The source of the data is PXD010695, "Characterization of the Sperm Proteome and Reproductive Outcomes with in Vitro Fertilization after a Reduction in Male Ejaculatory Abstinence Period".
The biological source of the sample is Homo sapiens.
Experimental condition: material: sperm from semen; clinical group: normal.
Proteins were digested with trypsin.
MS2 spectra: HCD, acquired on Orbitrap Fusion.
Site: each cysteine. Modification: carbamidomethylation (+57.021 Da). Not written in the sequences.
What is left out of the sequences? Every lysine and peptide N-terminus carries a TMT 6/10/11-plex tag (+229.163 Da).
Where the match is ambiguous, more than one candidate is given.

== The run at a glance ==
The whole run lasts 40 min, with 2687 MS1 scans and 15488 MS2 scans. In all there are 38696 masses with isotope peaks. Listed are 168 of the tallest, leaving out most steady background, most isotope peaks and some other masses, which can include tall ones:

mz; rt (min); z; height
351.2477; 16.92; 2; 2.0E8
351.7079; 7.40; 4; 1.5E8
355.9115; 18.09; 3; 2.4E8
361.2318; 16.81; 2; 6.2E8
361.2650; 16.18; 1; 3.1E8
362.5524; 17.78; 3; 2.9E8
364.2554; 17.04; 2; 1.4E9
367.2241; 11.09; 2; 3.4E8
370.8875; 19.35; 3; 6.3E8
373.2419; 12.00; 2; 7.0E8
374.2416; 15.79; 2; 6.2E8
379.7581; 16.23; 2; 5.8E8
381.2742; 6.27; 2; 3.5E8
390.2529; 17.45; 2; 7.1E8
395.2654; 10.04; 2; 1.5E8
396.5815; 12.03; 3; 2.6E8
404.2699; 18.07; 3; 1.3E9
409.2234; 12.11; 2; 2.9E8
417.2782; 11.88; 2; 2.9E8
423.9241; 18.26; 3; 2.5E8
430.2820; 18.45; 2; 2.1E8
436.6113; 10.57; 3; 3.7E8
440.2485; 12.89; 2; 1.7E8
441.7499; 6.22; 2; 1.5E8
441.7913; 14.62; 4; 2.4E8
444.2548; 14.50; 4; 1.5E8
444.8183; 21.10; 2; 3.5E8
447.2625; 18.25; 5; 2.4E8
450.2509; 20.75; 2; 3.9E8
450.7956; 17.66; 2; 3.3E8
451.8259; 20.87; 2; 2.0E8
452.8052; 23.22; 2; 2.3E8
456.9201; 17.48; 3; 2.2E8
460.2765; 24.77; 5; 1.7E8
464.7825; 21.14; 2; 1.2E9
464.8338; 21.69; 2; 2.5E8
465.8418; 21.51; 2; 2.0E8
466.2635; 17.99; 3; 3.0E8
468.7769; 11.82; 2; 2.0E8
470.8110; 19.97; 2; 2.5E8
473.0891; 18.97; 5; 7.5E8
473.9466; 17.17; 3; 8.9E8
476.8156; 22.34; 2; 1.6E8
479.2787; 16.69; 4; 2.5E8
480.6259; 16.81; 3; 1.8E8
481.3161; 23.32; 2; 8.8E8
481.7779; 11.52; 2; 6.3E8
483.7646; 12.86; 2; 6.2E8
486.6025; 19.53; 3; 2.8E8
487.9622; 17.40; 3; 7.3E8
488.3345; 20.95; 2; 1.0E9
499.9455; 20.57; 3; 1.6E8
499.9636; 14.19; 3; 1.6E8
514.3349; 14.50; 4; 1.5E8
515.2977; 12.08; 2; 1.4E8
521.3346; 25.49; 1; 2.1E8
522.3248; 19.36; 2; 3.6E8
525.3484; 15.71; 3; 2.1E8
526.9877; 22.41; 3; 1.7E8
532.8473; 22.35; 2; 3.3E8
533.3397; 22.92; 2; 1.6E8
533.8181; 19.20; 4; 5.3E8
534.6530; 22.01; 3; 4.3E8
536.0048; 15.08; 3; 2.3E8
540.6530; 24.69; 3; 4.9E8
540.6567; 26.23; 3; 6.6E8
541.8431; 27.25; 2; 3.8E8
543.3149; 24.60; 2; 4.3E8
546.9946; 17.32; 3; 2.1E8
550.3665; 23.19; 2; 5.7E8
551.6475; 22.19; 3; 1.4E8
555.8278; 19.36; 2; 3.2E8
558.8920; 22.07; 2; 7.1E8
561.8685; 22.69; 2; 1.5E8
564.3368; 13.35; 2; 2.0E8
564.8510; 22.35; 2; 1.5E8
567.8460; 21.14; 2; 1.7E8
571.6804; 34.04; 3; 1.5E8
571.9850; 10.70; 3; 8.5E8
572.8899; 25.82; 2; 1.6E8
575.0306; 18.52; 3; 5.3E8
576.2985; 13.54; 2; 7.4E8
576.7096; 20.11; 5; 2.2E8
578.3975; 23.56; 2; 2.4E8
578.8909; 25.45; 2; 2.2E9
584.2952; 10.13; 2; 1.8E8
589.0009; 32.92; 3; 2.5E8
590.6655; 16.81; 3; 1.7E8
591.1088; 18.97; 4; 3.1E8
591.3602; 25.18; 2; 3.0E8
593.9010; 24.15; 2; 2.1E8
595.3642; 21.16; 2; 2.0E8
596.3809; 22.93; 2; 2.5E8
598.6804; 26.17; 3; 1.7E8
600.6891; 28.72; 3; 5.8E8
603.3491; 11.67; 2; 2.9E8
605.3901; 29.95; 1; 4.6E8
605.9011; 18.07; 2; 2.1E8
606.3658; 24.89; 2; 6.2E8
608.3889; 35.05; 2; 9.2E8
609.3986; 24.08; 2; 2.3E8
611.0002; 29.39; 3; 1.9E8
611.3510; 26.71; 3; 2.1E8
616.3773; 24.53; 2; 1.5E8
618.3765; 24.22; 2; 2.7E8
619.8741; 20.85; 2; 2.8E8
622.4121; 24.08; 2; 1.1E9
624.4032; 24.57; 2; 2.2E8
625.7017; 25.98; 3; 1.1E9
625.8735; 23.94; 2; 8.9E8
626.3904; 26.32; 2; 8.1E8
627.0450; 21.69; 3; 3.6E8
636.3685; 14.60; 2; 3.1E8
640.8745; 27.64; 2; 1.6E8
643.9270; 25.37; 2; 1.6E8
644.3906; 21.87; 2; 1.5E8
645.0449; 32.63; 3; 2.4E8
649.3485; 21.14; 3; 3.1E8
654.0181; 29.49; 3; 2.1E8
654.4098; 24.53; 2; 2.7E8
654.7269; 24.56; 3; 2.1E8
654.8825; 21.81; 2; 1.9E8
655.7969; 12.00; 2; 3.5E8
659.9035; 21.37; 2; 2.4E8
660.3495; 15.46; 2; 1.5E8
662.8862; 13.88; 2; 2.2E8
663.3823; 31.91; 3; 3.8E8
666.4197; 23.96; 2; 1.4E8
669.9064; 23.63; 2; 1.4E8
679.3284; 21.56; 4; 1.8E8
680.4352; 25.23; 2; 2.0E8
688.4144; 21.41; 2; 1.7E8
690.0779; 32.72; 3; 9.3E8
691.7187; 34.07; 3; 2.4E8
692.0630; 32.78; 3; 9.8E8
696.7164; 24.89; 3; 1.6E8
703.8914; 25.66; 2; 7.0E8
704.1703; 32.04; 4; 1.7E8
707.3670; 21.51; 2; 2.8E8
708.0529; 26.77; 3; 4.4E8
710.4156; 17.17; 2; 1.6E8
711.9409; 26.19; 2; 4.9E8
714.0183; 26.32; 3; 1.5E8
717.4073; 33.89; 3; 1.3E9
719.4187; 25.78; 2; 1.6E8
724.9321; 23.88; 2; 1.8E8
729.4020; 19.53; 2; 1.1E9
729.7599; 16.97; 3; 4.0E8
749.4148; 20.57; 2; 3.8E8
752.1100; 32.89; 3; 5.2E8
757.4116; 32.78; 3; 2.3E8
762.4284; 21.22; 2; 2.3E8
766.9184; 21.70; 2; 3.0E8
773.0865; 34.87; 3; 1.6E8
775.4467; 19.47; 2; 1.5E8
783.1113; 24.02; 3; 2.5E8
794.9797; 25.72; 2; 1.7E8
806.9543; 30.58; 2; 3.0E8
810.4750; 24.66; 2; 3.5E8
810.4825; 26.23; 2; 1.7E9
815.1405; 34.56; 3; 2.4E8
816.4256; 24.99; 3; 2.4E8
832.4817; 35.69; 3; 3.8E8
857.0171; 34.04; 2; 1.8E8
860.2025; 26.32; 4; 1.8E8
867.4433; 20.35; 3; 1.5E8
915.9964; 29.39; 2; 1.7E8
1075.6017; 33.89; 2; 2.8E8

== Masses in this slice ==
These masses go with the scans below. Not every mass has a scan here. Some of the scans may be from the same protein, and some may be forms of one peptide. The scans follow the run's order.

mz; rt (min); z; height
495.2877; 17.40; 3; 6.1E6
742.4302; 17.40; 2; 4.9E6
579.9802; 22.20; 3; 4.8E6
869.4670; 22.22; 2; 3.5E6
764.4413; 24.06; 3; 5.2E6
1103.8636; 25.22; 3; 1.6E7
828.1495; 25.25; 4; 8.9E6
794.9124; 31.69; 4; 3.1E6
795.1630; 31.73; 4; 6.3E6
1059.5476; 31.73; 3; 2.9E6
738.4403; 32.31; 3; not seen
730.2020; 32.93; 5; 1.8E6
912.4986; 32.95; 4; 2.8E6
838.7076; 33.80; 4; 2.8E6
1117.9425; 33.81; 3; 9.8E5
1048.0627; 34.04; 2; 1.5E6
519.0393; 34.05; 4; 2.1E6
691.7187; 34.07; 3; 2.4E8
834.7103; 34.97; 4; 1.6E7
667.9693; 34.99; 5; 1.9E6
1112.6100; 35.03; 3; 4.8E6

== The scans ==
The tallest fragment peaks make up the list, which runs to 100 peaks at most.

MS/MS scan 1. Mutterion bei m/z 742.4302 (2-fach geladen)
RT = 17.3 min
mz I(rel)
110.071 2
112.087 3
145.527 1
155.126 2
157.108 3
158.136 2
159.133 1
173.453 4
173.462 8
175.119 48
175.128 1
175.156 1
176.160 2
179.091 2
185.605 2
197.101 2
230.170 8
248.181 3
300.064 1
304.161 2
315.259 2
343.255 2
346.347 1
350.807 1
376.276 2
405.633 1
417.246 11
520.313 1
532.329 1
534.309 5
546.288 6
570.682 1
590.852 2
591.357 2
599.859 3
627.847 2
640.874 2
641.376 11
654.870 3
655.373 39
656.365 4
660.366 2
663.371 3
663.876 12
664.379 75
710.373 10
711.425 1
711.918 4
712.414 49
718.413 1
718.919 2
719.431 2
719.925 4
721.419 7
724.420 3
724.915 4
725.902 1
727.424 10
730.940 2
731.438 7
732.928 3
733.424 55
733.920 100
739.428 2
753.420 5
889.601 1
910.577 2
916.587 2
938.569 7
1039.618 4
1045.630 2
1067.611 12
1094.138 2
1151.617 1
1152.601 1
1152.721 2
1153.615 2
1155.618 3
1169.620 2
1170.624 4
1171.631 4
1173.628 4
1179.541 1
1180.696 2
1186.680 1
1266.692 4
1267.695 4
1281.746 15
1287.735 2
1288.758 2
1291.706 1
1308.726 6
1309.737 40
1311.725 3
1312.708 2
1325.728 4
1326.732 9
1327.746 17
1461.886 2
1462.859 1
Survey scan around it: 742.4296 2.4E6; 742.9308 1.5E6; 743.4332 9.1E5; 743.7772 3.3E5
Fragment assignments:
y1 +R: 175.119
y2 +E: 304.161
y3 +I: 417.246
y4 +E: 546.288
b1 +L: 343.255
b4 +SKE(+21.98): 938.569
b5 +E: 1067.611
b5++: 534.309
b6 +I: 1180.696
b6++: 590.852
b7 +E: 1309.737
b7++: 655.373
y1-H2O: 157.108
a1: 315.259
a4: 910.577
a5: 1039.618
a7: 1281.746
p-H2O++: 733.424
p-NH3++: 733.920
imm R-NH3: 112.087
tag ion: 230.170
b6++ isotope: 591.357
Proposed sequence: LSKEEIER plus a sodium ion in place of a proton (+21.982 Da), site not determined
P(correct): 90%
Source protein: Heat shock 70 kDa protein 1-like (HSPA1L, P34931) (or a close relative)

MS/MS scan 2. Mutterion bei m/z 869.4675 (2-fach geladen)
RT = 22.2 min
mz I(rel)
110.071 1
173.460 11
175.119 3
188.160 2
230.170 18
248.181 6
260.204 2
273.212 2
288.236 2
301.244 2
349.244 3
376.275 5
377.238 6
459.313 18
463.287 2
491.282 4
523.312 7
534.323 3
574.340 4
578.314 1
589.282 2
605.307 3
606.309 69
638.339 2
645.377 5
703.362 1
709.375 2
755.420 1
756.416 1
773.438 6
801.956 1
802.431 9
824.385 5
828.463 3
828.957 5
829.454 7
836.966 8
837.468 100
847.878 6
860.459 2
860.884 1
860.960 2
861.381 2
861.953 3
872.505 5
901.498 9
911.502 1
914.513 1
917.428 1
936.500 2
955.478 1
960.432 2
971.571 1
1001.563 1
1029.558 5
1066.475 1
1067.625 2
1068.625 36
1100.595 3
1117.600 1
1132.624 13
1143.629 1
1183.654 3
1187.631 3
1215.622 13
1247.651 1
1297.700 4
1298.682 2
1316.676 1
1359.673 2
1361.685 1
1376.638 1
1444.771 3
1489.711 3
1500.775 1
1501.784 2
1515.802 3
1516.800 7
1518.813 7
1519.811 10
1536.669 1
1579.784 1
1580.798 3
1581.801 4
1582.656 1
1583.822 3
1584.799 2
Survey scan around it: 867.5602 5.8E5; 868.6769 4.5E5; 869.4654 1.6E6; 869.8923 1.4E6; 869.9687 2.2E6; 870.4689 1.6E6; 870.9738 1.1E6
Fragment assignments:
y1 +K: 376.275
y2 +M(+15.99): 523.312
y3 +D: 638.339
y4 +A: 709.375
y6 +VQ: 936.500
y8 +PV: 1132.624
y9 +D: 1247.651
y10 +N: 1361.685
b1 +F: 377.238
b2 +N: 491.282
b3 +D: 606.309
b4 +P: 703.362
b5 +V: 802.431
b6 +V: 901.498
b7 +Q: 1029.558
b8 +A: 1100.595
b9 +D: 1215.622
y2-CH4SO: 459.313
y3-CH4SO: 574.340
y4-CH4SO: 645.377
y5-CH4SO: 773.438
y6-CH4SO: 872.505
y7-CH4SO: 971.571
y8-CH4SO: 1068.625
y9-CH4SO: 1183.654
y10-CH4SO: 1297.700
b3-NH3: 589.282
a1: 349.244
a2: 463.287
a3: 578.314
a7: 1001.563
a9: 1187.631
p-CH4SO++: 837.468
p-H2O++: 860.459
p-NH3++: 860.960
tag ion: 230.170
Proposed sequence: FNDPVVQADM(+15.99)K
P(correct): 99%
Source protein: Heat shock 70 kDa protein 1-like (HSPA1L, P34931)

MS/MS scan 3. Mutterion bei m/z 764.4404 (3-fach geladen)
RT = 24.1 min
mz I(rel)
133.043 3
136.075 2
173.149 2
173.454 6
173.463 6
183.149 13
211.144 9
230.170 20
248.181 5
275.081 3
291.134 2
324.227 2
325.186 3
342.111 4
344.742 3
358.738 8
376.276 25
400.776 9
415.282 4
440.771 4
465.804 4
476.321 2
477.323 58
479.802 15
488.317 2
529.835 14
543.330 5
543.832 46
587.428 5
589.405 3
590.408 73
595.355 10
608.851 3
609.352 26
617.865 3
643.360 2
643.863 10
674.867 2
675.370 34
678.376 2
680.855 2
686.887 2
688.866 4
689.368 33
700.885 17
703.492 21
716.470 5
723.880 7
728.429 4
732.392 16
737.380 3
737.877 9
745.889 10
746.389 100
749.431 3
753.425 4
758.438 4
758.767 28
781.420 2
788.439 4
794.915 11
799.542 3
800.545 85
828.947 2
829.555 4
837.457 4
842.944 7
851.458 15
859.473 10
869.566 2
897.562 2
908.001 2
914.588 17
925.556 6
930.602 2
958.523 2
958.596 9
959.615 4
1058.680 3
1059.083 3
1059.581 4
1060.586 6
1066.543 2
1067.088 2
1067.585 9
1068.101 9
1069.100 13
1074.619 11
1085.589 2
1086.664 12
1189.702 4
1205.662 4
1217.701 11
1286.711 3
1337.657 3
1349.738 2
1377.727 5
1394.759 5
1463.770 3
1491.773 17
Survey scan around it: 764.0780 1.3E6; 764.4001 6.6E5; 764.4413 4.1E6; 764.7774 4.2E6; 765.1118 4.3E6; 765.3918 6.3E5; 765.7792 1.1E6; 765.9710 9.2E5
Fragment assignments:
y1 +K: 376.276
y2 +T: 477.323
y3 +I: 590.408
y4 +I: 703.492
y5 +P: 800.545
y5++: 400.776
y6 +N: 914.588
y7 +C: 1074.619
y8 +M: 1205.662
b1 +K: 587.428
b2 +E: 716.470
b2++: 358.738
b3 +L: 829.555
b3++: 415.282
b4 +E: 958.596
b4++: 479.802
b5 +Q: 1086.664
b5++: 543.832
b6 +M: 1217.701
b6++: 609.352
b7 +C: 1377.727
b7++: 689.368
b8 +N: 1491.773
b8++: 746.389
b9++ +P: 794.915
b10++ +I: 851.458
b11++ +I: 908.001
b12++ +T: 958.523
y6-NH3: 897.562
b7-NH3++: 680.855
b8-H2O++: 737.380
b8-NH3++: 737.877
b10-NH3++: 842.944
a4: 930.602
a6: 1189.702
a7: 1349.738
a8: 1463.770
p-H2O+++: 758.438
p-NH3+++: 758.767
internal-PI-CO: 183.149
internal-PI: 211.144
internal-CN: 275.081
internal-PII: 324.227
internal-NPI: 325.186
imm C(cam): 133.043
tag ion: 230.170
Proposed sequence: KELEQMCNPIITK
P(correct): 99%
Source protein: Heat shock 70 kDa protein 1-like (HSPA1L, P34931)

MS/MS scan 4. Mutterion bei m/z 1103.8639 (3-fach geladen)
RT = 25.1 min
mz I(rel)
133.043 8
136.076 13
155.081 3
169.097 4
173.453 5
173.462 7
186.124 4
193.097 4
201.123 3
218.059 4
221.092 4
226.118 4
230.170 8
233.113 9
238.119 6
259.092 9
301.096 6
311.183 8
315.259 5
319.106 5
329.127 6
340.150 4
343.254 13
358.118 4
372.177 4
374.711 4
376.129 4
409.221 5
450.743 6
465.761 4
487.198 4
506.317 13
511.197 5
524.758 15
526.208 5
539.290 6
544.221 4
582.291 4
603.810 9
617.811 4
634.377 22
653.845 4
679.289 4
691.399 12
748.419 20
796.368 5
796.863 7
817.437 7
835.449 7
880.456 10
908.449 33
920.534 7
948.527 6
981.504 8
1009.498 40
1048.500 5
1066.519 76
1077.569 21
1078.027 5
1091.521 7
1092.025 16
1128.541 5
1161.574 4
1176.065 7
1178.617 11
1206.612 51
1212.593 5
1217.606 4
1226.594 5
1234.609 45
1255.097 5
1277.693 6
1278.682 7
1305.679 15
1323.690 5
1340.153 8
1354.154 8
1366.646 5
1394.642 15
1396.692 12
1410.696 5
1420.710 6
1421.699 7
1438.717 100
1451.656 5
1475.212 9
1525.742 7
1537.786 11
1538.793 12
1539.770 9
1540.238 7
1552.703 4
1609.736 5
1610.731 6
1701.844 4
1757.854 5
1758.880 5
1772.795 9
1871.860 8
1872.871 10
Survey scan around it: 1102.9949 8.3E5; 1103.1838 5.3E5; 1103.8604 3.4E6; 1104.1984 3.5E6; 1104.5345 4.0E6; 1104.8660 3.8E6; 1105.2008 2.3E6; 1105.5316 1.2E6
Fragment assignments:
y2 +VD: 233.113
y11: 1128.541
y14 +PGR: 1438.717
y15 +V: 1537.786
b1 +L: 343.254
b2 +Y: 506.317
b3 +Q: 634.377
b4 +G: 691.399
b5 +G: 748.419
b6 +C: 908.449
b7 +T: 1009.498
b8 +G: 1066.519
b10 +PA: 1234.609
b11 +C: 1394.642
b12 +G: 1451.656
b13 +T: 1552.703
b14 +G: 1609.736
b15 +Y: 1772.795
b16 +V: 1871.860
b19++ +PGR: 1091.521
y14-H2O: 1420.710
y14-NH3: 1421.699
b8-H2O: 1048.500
a1: 315.259
a6: 880.456
a7: 981.504
a10: 1206.612
a11: 1366.646
internal-GP: 155.081
internal-PA: 169.097
internal-GY-CO: 193.097
internal-GC: 218.059
internal-GY: 221.092
internal-GPA: 226.118
internal-EE: 259.092
internal-GCT-H2O: 301.096
internal-PGR: 311.183
internal-GCT: 319.106
internal-PAC: 329.127
internal-IEE: 372.177
internal-GGCT: 376.129
internal-PACGT: 487.198
internal-PACGTG: 544.221
imm C(cam): 133.043
imm Y: 136.076
tag ion: 230.170
b19++ isotope: 1092.025
y15 isotope: 1538.793
b14 isotope: 1610.731
b16 isotope: 1872.871
Proposed sequence: LYQGGCTGPACGTGYVPGRPATGPTIEEVD
P(correct): 99%
Source protein: Heat shock 70 kDa protein 1-like (HSPA1L, P34931)

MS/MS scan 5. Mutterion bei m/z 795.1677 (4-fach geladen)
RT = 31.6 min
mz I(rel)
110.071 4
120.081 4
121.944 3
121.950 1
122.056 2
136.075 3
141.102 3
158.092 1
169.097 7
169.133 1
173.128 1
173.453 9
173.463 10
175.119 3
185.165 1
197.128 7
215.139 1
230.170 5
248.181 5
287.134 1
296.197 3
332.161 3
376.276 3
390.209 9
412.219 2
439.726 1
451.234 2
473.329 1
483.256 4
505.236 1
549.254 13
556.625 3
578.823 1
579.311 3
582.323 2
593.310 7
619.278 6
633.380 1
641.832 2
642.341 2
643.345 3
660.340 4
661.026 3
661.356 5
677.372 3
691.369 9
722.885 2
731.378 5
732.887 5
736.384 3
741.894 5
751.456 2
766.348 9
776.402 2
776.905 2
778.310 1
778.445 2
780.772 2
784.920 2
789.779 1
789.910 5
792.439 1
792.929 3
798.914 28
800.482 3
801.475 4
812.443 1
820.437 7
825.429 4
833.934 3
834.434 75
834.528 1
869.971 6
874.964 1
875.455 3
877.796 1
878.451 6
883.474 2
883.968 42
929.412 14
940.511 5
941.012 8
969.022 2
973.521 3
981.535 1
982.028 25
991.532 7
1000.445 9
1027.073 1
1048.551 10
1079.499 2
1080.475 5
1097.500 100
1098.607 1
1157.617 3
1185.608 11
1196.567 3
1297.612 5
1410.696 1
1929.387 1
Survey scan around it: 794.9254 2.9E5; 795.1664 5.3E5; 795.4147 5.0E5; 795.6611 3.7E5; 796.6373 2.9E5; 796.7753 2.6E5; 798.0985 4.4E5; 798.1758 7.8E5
Fragment assignments:
y1 +R: 175.119
y3 +SQ: 390.209
y4 +D: 505.236
y5 +N: 619.278
y6 +F: 766.348
y7 +Y: 929.412
y8 +A: 1000.445
y9 +P: 1097.500
y9++: 549.254
y10 +V: 1196.567
y11 +T: 1297.612
y12 +I: 1410.696
b4: 660.340
b5 +A: 731.378
b6 +F: 878.451
b7 +L: 991.532
b8 +G: 1048.551
b9 +H: 1185.608
b9++: 593.310
b10++ +P: 641.832
b11++ +V: 691.369
b12++ +T: 741.894
b13++ +N: 798.914
b14++ +A: 834.434
b15++ +V: 883.968
b16++ +I: 940.511
y1-NH3: 158.092
y9-H2O: 1079.499
y9-NH3: 1080.475
b7-H2O: 973.521
b12-H2O++: 732.887
b13-H2O++: 789.910
b14-H2O++: 825.429
b15-H2O++: 874.964
b15-NH3++: 875.455
b17-H2O++: 982.028
a9: 1157.617
internal-PA-CO: 141.102
internal-PA: 169.097
internal-PV-CO: 169.133
internal-PV: 197.128
internal-IT: 215.139
internal-TNA: 287.134
internal-PAY: 332.161
internal-PVTN: 412.219
internal-PVTNA: 483.256
internal-PVTNAV: 582.323
imm H: 110.071
imm F: 120.081
imm Y: 136.075
tag ion: 230.170
b16++ isotope: 941.012
Proposed sequence: ETAEAFLGHPVTNAVITVPAYFNDSQR via the M+1 peak
P(correct): 90%
Source protein: Heat shock 70 kDa protein 1-like (HSPA1L, P34931)

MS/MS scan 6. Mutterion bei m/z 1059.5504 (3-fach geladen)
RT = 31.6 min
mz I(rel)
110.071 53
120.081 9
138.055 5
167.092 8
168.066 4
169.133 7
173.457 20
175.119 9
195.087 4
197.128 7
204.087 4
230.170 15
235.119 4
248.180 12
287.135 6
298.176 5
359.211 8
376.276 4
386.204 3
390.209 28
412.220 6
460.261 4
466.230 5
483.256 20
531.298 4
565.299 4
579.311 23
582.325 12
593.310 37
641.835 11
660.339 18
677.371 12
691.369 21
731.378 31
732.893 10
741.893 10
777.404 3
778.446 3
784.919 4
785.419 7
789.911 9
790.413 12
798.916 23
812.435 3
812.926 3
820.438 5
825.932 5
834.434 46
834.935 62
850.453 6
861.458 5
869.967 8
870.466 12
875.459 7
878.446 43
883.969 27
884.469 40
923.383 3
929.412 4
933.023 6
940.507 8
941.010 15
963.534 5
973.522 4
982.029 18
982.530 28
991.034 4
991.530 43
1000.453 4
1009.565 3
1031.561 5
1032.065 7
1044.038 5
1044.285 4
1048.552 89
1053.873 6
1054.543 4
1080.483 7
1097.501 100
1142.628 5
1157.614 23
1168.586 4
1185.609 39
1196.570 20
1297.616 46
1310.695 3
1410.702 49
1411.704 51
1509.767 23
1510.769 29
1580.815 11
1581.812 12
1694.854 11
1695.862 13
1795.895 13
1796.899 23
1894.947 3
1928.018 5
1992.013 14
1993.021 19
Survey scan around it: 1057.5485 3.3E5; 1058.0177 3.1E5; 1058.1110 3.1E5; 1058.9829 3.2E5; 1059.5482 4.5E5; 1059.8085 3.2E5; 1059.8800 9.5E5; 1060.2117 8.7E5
Fragment assignments:
y1 +R: 175.119
y3 +SQ: 390.209
y7: 929.412
y8 +A: 1000.453
y9 +P: 1097.501
y10 +V: 1196.570
y11 +T: 1297.616
y12 +I: 1410.702
y13 +V: 1509.767
y14 +A: 1580.815
y15 +N: 1694.854
y16 +T: 1795.895
y18 +PV: 1992.013
b1 +E: 359.211
b2 +T: 460.261
b3 +A: 531.298
b4 +E: 660.339
b5 +A: 731.378
b6 +F: 878.446
b7 +L: 991.530
b8 +G: 1048.552
b9 +H: 1185.609
b9++: 593.310
b10++ +P: 641.835
b11++ +V: 691.369
b12++ +T: 741.893
b13++ +N: 798.916
b14++ +A: 834.434
b15++ +V: 883.969
b16++ +I: 940.507
b17++ +T: 991.034
y9-NH3: 1080.483
b7-H2O: 973.522
b12-H2O++: 732.893
b13-H2O++: 789.911
b15-NH3++: 875.459
b17-H2O++: 982.029
b18-H2O++: 1031.561
a6: 850.453
a7: 963.534
a9: 1157.614
p-NH3+++: 1053.873
internal-GH-CO: 167.092
internal-PV-CO: 169.133
internal-GH: 195.087
internal-PV: 197.128
internal-HP: 235.119
internal-TNA: 287.135
internal-PVT: 298.176
internal-VTNA: 386.204
internal-PVTN: 412.220
internal-PVTNA: 483.256
internal-PVTNAV: 582.325
imm H: 110.071
imm F: 120.081
tag ion: 230.170
b13-H2O++ isotope: 790.413
b14++ isotope: 834.935
b15++ isotope: 884.469
b16++ isotope: 941.010
b17-H2O++ isotope: 982.530
b18-H2O++ isotope: 1032.065
y12 isotope: 1411.704
y13 isotope: 1510.769
y14 isotope: 1581.812
y15 isotope: 1695.862
y16 isotope: 1796.899
y18 isotope: 1993.021
Proposed sequence: ETAEAFLGHPVTNAVITVPAYFNDSQR
P(correct): 99%
Source protein: Heat shock 70 kDa protein 1-like (HSPA1L, P34931)

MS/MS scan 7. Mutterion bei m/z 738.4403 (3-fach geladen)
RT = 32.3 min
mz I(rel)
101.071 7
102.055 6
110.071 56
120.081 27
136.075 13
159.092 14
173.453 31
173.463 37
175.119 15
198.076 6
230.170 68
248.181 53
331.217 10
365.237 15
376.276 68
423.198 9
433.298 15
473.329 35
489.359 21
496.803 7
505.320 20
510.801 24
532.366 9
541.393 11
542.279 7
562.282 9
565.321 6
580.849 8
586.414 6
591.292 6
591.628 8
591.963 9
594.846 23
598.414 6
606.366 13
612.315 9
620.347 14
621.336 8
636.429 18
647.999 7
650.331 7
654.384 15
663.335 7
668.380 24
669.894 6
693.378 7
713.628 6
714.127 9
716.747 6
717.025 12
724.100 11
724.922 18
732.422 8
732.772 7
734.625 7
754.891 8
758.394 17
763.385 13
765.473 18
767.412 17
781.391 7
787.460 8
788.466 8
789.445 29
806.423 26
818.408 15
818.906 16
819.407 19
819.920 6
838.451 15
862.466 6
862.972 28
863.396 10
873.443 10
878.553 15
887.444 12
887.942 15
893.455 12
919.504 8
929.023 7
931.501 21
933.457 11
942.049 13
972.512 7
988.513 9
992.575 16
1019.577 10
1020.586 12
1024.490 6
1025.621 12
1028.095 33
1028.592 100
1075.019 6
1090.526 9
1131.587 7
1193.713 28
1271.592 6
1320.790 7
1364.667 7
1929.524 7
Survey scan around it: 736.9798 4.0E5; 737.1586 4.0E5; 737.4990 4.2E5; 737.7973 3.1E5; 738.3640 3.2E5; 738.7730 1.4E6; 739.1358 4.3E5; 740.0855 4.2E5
Fragment assignments:
y1 +K: 376.276
y2 +L: 489.359
y3 +F: 636.429
y4 +E: 765.473
y5 +L: 878.553
y6 +F: 1025.621
y8 +PA: 1193.713
y12++: 942.049
b1 +T: 331.217
b3 +CA: 562.282
b4 +T: 663.335
b5 +K: 1020.586
b5++: 510.801
b7++ +PA: 594.846
b8++ +F: 668.380
b9++ +L: 724.922
b10++ +E: 789.445
b11++ +F: 862.972
b12++ +L: 919.504
p-H2O+++: 732.422
p-NH3+++: 732.772
imm E: 102.055
imm F: 120.081
tag ion: 230.170
Proposed sequence: TCATKPAFLEFLK
P(correct): 99%
Source protein: Rho guanine nucleotide exchange factor 10 (ARHGEF10, O15013)

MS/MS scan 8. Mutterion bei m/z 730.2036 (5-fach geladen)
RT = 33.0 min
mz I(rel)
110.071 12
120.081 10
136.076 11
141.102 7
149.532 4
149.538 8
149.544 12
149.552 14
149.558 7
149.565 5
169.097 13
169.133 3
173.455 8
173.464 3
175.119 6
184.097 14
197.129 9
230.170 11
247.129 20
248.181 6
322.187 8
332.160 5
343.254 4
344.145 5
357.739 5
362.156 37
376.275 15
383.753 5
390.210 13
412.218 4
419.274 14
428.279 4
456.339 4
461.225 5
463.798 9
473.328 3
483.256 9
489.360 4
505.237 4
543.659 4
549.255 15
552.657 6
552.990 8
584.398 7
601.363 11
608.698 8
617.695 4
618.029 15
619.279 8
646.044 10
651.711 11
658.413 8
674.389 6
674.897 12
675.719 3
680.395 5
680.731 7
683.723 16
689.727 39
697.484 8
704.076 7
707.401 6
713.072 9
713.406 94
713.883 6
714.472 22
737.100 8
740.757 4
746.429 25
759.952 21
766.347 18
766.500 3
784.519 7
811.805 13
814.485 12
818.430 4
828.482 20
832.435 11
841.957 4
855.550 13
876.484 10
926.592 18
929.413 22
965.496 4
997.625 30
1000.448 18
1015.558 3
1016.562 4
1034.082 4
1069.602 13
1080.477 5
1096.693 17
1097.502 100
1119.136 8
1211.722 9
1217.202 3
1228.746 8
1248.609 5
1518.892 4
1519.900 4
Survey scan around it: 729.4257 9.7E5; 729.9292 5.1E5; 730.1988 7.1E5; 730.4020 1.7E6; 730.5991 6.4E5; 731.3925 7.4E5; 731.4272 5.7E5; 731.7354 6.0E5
Compared with scan 6, the neutral mass is about 470.35 Da heavier. Recurring here: that scan's y1, y3, y7, y8 and y9. Moved by the same mass, divided by the ion's charge: that scan's b8 to 1518.892 (b10 here), b9++ to 828.482 (b11++ here), b13++ to 1034.082 (b15++ here), b14++ to 1069.602 (b16++ here), b15++ to 1119.136 (b17++ here).
Fragment assignments:
y1 +R: 175.119
y3 +SQ: 390.210
y4 +D: 505.237
y5 +N: 619.279
y6 +F: 766.347
y7 +Y: 929.413
y8 +A: 1000.448
y9 +P: 1097.502
y9++: 549.255
b1 +L: 343.254
b7++: 601.363
b8++ +F: 674.897
b10 +LG: 1518.892
b10++: 759.952
b11++ +H: 828.482
b11+++: 552.657
b13+++ +PV: 618.029
b14+++ +T: 651.711
b15++ +N: 1034.082
b15+++: 689.727
b16++ +A: 1069.602
b16+++: 713.406
b17++ +V: 1119.136
b17+++: 746.429
y9-NH3: 1080.477
b19-H2O++: 1217.202
internal-PA-CO: 141.102
internal-PA: 169.097
internal-PV-CO: 169.133
internal-PV: 197.129
internal-PAY: 332.160
internal-PVTN: 412.218
internal-PVTNA: 483.256
imm H: 110.071
imm F: 120.081
imm Y: 136.076
tag ion: 230.170
b11+++ isotope: 552.990
b10 isotope: 1519.900
Proposed sequence: LKETAEAFLGHPVTNAVITVPAYFNDSQR
P(correct): 90%
Source protein: Heat shock 70 kDa protein 1-like (HSPA1L, P34931)

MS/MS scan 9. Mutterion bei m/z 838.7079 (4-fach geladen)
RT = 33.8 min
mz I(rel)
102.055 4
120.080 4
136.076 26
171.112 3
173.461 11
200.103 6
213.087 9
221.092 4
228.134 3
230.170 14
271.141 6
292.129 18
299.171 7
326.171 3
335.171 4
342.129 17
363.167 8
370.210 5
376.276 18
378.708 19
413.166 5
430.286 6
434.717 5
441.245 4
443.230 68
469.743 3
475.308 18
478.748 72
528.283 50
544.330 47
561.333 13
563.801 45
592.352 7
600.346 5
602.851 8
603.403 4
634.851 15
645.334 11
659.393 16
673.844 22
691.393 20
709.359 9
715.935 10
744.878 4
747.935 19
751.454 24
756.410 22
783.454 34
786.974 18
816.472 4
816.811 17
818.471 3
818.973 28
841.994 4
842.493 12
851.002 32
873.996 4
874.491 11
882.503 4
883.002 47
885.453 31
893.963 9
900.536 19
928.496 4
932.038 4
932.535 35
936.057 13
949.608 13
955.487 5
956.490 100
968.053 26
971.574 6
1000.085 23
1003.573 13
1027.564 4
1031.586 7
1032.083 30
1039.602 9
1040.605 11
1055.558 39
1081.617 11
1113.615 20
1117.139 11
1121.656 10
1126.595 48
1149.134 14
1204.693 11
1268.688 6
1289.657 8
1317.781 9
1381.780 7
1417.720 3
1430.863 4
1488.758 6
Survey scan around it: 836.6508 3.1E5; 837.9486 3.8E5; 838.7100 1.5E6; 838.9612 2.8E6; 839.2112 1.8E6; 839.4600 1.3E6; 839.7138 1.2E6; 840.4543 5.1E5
Fragment assignments:
y1 +K: 376.276
y3 +SE: 592.352
y4 +K: 949.608
y4++: 475.308
y6 +GD: 1121.656
y6++: 561.333
y7 +M(+15.99): 1268.688
y7++: 634.851
y8 +L: 1381.780
y8++: 691.393
y9++ +I: 747.935
y10++ +A: 783.454
y11++ +A: 818.973
y12++ +Q: 883.002
y13++ +V: 932.535
y14++ +A: 968.053
y15++ +A: 1003.573
y16++ +G: 1032.083
y17++ +Y: 1113.615
y18++ +A: 1149.134
b2 +SI: 430.286
b3 +N: 544.330
b5 +PD: 756.410
b6 +E: 885.453
b7 +A: 956.490
b8 +V: 1055.558
b9 +A: 1126.595
b10 +Y: 1289.657
b12 +GA: 1417.720
b13 +A: 1488.758
y7-CH4SO: 1204.693
y7-CH4SO++: 602.851
y8-CH4SO: 1317.781
y8-CH4SO++: 659.393
y9-CH4SO: 1430.863
y9-CH4SO++: 715.935
y10-CH4SO++: 751.454
y11-CH4SO++: 786.974
y12-CH4SO++: 851.002
y12-H2O++: 873.996
y12-NH3++: 874.491
y13-CH4SO++: 900.536
y14-CH4SO++: 936.057
y15-CH4SO++: 971.574
y16-CH4SO++: 1000.085
y17-CH4SO++: 1081.617
y18-CH4SO++: 1117.139
a7: 928.496
a8: 1027.564
internal-AV: 171.112
internal-QA: 200.103
internal-PD: 213.087
internal-YG: 221.092
internal-IN: 228.134
internal-QAA: 271.141
internal-AYG: 292.129
internal-AVQ: 299.171
internal-PDE: 342.129
internal-AYGA: 363.167
internal-AAVQ: 370.210
internal-PDEA: 413.166
imm E: 102.055
imm Y: 136.076
tag ion: 230.170
Proposed sequence: SINPDEAVAYGAAVQAAILM(+15.99)GDKSEK
P(correct): 99%
Source protein: Heat shock 70 kDa protein 1-like (HSPA1L, P34931)

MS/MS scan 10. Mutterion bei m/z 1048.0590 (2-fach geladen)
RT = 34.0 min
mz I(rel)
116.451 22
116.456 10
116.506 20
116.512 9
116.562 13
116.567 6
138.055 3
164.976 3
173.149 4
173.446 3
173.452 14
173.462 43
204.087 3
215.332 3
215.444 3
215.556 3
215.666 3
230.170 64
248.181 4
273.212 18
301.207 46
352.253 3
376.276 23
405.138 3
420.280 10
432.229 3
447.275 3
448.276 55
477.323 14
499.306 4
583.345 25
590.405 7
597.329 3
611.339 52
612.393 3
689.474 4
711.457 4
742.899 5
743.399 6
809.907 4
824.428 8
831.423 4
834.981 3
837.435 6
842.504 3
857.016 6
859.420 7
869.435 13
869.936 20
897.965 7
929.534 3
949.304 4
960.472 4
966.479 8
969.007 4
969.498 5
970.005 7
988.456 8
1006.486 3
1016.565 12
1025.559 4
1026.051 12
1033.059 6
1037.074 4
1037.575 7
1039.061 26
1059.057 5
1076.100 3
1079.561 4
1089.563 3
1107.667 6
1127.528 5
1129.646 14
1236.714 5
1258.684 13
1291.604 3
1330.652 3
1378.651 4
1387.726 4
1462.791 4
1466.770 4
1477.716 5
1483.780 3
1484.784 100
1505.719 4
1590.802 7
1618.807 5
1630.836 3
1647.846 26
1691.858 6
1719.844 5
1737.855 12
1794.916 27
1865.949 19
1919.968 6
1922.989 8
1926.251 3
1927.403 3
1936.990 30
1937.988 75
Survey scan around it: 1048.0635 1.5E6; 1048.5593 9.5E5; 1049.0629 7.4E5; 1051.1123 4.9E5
Fragment assignments: no assignments
Proposed sequence: no peptide assigned

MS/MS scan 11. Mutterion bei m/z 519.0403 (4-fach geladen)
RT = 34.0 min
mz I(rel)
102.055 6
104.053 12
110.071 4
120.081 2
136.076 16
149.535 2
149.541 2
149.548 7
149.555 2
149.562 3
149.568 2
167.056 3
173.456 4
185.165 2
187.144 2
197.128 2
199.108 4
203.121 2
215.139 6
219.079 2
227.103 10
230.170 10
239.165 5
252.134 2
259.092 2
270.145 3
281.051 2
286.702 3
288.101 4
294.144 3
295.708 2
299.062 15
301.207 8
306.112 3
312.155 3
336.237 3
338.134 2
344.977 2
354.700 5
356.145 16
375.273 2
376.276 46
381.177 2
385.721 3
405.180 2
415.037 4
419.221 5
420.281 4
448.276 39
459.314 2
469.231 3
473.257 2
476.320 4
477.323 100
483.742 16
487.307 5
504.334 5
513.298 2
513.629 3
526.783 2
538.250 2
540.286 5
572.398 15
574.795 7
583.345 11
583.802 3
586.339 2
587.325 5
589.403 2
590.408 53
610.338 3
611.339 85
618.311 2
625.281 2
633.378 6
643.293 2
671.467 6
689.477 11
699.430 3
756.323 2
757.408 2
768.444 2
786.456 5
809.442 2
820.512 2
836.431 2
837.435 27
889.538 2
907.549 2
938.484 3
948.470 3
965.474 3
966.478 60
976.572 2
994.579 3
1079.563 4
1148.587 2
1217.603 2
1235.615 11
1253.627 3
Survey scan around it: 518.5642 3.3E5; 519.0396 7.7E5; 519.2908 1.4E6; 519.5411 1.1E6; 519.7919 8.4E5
Fragment assignments:
y1 +K: 376.276
y2 +T: 477.323
y2++: 239.165
y3 +L: 590.408
y3++: 295.708
y4 +V: 689.477
y5 +M: 820.512
y6 +S: 907.549
y7 +S: 994.579
b1 +A: 301.207
b2 +F: 448.276
b3 +Y: 611.339
b5 +PE: 837.435
b6 +E: 966.478
b7 +I: 1079.563
b9 +SS: 1253.627
y2-H2O: 459.314
y3-H2O: 572.398
y3-H2O++: 286.702
y4-H2O: 671.467
y4-H2O++: 336.237
y6-H2O: 889.538
y7-H2O: 976.572
y9-NH3++: 610.338
b6-H2O: 948.470
b8-H2O: 1148.587
b9-H2O: 1235.615
a2: 420.281
a3: 583.345
a5: 809.442
a6: 938.484
internal-LT-CO: 187.144
internal-LT-H2O: 197.128
internal-PE-CO: 199.108
internal-LT: 215.139
internal-SM: 219.079
internal-PE: 227.103
internal-EE: 259.092
internal-SSM-H2O: 288.101
internal-SSM: 306.112
internal-PEE-H2O: 338.134
internal-PEE: 356.145
internal-SSMV: 405.180
internal-PEEI: 469.231
internal-PEEISS: 643.293
imm E: 102.055
imm M: 104.053
imm F: 120.081
imm Y: 136.076
tag ion: 230.170
Proposed sequence: AFYPEEISSMVLTK
P(correct): 99%
Source protein: Heat shock 70 kDa protein 1-like (HSPA1L, P34931) (or a close relative)

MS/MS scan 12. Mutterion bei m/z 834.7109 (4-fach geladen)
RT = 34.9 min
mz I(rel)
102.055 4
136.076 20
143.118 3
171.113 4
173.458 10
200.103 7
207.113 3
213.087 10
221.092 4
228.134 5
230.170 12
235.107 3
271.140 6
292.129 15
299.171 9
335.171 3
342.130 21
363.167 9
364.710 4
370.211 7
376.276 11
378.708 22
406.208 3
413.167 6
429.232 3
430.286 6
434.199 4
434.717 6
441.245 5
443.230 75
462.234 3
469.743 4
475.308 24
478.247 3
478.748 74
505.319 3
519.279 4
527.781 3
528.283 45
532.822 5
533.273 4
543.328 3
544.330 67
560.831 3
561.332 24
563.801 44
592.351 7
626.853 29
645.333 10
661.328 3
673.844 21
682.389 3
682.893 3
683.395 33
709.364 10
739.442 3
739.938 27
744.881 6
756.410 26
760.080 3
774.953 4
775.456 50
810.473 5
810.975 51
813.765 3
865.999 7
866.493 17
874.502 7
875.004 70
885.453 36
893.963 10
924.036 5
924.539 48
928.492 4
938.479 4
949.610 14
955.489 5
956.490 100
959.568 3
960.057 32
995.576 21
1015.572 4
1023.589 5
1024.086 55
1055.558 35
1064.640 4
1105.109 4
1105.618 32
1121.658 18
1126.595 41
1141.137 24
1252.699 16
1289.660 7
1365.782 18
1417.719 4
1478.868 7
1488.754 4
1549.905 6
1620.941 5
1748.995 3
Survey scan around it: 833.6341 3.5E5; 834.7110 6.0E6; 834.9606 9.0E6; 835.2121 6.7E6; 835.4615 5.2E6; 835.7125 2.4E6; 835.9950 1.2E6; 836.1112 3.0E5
Compared with scan 9, the neutral mass is about 15.99 Da lighter. Shared peaks include that scan's b12, b13, y1, y3, y4, y4++, y6 and y6++. Moved by the same mass, divided by the ion's charge: scan 9's y7 to 1252.699, y7++ to 626.853, y8 to 1365.782, y8++ to 683.395, y9++ to 739.938.
Fragment assignments:
y1 +K: 376.276
y2 +E: 505.319
y3 +S: 592.351
y4 +K: 949.610
y4++: 475.308
y5 +D: 1064.640
y5++: 532.822
y6 +G: 1121.658
y6++: 561.332
y7 +M: 1252.699
y7++: 626.853
y8 +L: 1365.782
y8++: 683.395
y9 +I: 1478.868
y9++: 739.938
y10 +A: 1549.905
y10++: 775.456
y11 +A: 1620.941
y11++: 810.975
y12 +Q: 1748.995
y12++: 875.004
y13++ +V: 924.539
y14++ +A: 960.057
y15++ +A: 995.576
y16++ +G: 1024.086
y17++ +Y: 1105.618
y18++ +A: 1141.137
b2 +SI: 430.286
b3 +N: 544.330
b5 +PD: 756.410
b6 +E: 885.453
b7 +A: 956.490
b8 +V: 1055.558
b9 +A: 1126.595
b10 +Y: 1289.660
b12 +GA: 1417.719
b13 +A: 1488.754
y12-H2O++: 865.999
y12-NH3++: 866.493
y16-NH3++: 1015.572
b7-H2O: 938.479
a7: 928.492
internal-AV-CO: 143.118
internal-AV: 171.113
internal-QA: 200.103
internal-AY-CO: 207.113
internal-PD: 213.087
internal-YG: 221.092
internal-IN: 228.134
internal-AY: 235.107
internal-QAA: 271.140
internal-AYG: 292.129
internal-AVQ: 299.171
internal-PDE: 342.130
internal-AYGA: 363.167
internal-AAVQ: 370.211
internal-PDEA: 413.167
imm E: 102.055
imm Y: 136.076
tag ion: 230.170
Proposed sequence: SINPDEAVAYGAAVQAAILMGDKSEK
P(correct): 99%
Source protein: Heat shock 70 kDa protein 1-like (HSPA1L, P34931)

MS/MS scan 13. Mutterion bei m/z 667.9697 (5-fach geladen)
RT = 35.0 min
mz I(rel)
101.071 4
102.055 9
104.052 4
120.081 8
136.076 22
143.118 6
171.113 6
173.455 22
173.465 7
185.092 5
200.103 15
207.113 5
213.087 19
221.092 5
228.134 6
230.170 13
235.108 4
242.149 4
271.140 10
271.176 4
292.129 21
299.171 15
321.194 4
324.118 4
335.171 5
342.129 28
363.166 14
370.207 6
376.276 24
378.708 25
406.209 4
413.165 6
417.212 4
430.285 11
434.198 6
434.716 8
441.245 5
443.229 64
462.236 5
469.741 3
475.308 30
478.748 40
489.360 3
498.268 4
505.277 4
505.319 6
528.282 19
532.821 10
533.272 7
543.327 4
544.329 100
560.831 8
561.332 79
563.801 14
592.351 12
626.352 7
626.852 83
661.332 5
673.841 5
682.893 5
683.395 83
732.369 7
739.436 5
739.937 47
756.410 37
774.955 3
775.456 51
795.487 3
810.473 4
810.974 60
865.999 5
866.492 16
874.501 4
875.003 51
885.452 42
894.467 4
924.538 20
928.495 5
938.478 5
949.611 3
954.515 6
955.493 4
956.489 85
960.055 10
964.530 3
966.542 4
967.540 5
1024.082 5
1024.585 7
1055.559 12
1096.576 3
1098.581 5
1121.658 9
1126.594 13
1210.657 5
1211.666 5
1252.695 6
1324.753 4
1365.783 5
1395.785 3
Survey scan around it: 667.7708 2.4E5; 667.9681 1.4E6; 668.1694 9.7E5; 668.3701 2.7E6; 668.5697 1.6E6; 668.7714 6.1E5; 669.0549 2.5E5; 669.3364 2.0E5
Same neutral mass as scan 12, at another charge and at about the same time. Shared peaks include scan 12's y8++, y9++, y10++, y11++, y12++, y13++, y14++ and y16++.
Fragment assignments:
y1 +K: 376.276
y2 +E: 505.319
y3 +S: 592.351
y4 +K: 949.611
y4++: 475.308
y5++ +D: 532.821
y6 +G: 1121.658
y6++: 561.332
y7 +M: 1252.695
y7++: 626.852
y8 +L: 1365.783
y8++: 683.395
y9++ +I: 739.937
y10++ +A: 775.456
y11++ +A: 810.974
y12++ +Q: 875.003
y13++ +V: 924.538
y14++ +A: 960.055
y16++ +GA: 1024.082
b2 +SI: 430.285
b3 +N: 544.329
b5 +PD: 756.410
b6 +E: 885.452
b7 +A: 956.489
b8 +V: 1055.559
b9 +A: 1126.594
y12-H2O++: 865.999
y12-NH3++: 866.492
b7-H2O: 938.478
a7: 928.495
internal-AV-CO: 143.118
internal-AV: 171.113
internal-PD-CO: 185.092
internal-QA: 200.103
internal-AY-CO: 207.113
internal-PD: 213.087
internal-YG: 221.092
internal-IN: 228.134
internal-AY: 235.108
internal-AVA: 242.149
internal-QAA: 271.140
internal-AYG: 292.129
internal-AVQ: 299.171
internal-PDE-H2O: 324.118
internal-PDE: 342.129
internal-AYGA: 363.166
internal-AAVQ: 370.207
internal-PDEA: 413.165
imm Q: 101.071
imm E: 102.055
imm M: 104.052
imm Y: 136.076
tag ion: 230.170
y16++ isotope: 1024.585
Proposed sequence: SINPDEAVAYGAAVQAAILMGDKSEK
P(correct): 99%
Source protein: Heat shock 70 kDa protein 1-like (HSPA1L, P34931)

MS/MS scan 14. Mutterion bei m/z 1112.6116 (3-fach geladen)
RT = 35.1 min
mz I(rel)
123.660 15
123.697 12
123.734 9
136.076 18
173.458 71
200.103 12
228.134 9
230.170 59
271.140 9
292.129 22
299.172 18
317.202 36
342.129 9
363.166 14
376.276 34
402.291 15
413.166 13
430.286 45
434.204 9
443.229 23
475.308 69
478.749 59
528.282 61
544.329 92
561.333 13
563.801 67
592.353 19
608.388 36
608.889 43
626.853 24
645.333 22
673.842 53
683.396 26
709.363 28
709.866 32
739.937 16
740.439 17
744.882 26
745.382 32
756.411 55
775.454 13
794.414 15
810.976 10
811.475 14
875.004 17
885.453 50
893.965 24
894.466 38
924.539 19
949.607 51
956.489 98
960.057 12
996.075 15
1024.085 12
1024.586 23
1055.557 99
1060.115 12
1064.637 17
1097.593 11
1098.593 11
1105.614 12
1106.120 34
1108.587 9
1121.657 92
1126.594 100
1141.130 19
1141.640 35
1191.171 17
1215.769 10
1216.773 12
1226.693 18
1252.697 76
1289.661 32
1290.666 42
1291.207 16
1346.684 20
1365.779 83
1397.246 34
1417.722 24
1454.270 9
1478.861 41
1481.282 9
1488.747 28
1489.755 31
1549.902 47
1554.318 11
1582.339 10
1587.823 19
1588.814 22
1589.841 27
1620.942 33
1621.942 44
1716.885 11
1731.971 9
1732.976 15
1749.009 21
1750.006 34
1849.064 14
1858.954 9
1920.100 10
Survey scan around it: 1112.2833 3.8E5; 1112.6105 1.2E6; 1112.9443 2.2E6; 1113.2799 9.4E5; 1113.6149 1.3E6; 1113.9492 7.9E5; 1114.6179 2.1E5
Same neutral mass as scan 13, at another charge and at about the same time. Recurring here: that scan's y8++, y9++, y10++, y11++, y12++, y13++, y14++ and y16++.
Fragment assignments:
y1 +K: 376.276
y3 +SE: 592.353
y4 +K: 949.607
y4++: 475.308
y5 +D: 1064.637
y6 +G: 1121.657
y6++: 561.333
y7 +M: 1252.697
y7++: 626.853
y8 +L: 1365.779
y8++: 683.396
y9 +I: 1478.861
y9++: 739.937
y10 +A: 1549.902
y10++: 775.454
y11 +A: 1620.942
y11++: 810.976
y12 +Q: 1749.009
y12++: 875.004
y13++ +V: 924.539
y14++ +A: 960.057
y16++ +GA: 1024.085
y17++ +Y: 1105.614
y18++ +A: 1141.130
b1 +S: 317.202
b2 +I: 430.286
b3 +N: 544.329
b5 +PD: 756.411
b6 +E: 885.453
b7 +A: 956.489
b8 +V: 1055.557
b9 +A: 1126.594
b10 +Y: 1289.661
b11 +G: 1346.684
b12 +A: 1417.722
b13 +A: 1488.747
b14 +V: 1587.823
y12-NH3: 1731.971
b9-H2O: 1108.587
a2: 402.291
a9: 1098.593
internal-QA: 200.103
internal-IN: 228.134
internal-QAA: 271.140
internal-AYG: 292.129
internal-AVQ: 299.172
internal-PDE: 342.129
internal-AYGA: 363.166
internal-PDEA: 413.166
imm Y: 136.076
tag ion: 230.170
y9++ isotope: 740.439
y11++ isotope: 811.475
y16++ isotope: 1024.586
y18++ isotope: 1141.640
b10 isotope: 1290.666
b13 isotope: 1489.755
b14 isotope: 1588.814
y11 isotope: 1621.942
y12-NH3 isotope: 1732.976
y12 isotope: 1750.006
Proposed sequence: SINPDEAVAYGAAVQAAILMGDKSEK
P(correct): 99%
Source protein: Heat shock 70 kDa protein 1-like (HSPA1L, P34931)

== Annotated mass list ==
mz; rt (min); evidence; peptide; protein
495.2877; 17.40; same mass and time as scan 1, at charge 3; LSKEEIER with a sodium ion in place of a proton (+21.982 Da); the site is not settled; HSPA1L (or a close relative)
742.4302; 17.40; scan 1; LSKEEIER with a sodium ion in place of a proton (+21.982 Da) (unlocalised); HSPA1L (or a close relative)
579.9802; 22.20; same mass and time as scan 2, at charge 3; FNDPVVQADM(+15.99)K; HSPA1L
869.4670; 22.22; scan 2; FNDPVVQADM(+15.99)K; HSPA1L
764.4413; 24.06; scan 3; KELEQMCNPIITK; HSPA1L
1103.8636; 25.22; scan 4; LYQGGCTGPACGTGYVPGRPATGPTIEEVD; HSPA1L
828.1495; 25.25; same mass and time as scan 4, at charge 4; LYQGGCTGPACGTGYVPGRPATGPTIEEVD; HSPA1L
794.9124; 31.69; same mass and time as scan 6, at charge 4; ETAEAFLGHPVTNAVITVPAYFNDSQR; HSPA1L
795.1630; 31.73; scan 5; ETAEAFLGHPVTNAVITVPAYFNDSQR via the M+1 peak; HSPA1L
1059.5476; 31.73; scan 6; ETAEAFLGHPVTNAVITVPAYFNDSQR; HSPA1L
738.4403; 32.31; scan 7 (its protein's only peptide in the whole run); TCATKPAFLEFLK; ARHGEF10 (rests on one peptide)
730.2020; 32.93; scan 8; LKETAEAFLGHPVTNAVITVPAYFNDSQR; HSPA1L
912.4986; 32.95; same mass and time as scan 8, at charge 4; LKETAEAFLGHPVTNAVITVPAYFNDSQR; HSPA1L
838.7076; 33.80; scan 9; SINPDEAVAYGAAVQAAILM(+15.99)GDKSEK; HSPA1L
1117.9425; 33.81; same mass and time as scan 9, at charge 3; SINPDEAVAYGAAVQAAILM(+15.99)GDKSEK; HSPA1L
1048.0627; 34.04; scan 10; unassigned; -
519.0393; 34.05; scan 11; AFYPEEISSMVLTK; HSPA1L (or a close relative)
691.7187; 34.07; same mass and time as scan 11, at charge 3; AFYPEEISSMVLTK; HSPA1L (or a close relative)
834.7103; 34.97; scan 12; SINPDEAVAYGAAVQAAILMGDKSEK; HSPA1L
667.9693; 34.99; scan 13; SINPDEAVAYGAAVQAAILMGDKSEK; HSPA1L
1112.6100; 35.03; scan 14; SINPDEAVAYGAAVQAAILMGDKSEK; HSPA1L

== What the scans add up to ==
- Scans 1, 2, 3, 4, 5, 6, 8, 9, 11, 12, 13 and 14: 8 peptides of Heat shock 70 kDa protein 1-like (HSPA1L, P34931). These scans cover residues 80-90, 115-157, 364-389, 512-519 and 599-641 of its 641 residues. 2 of the peptides could also come from a close relative.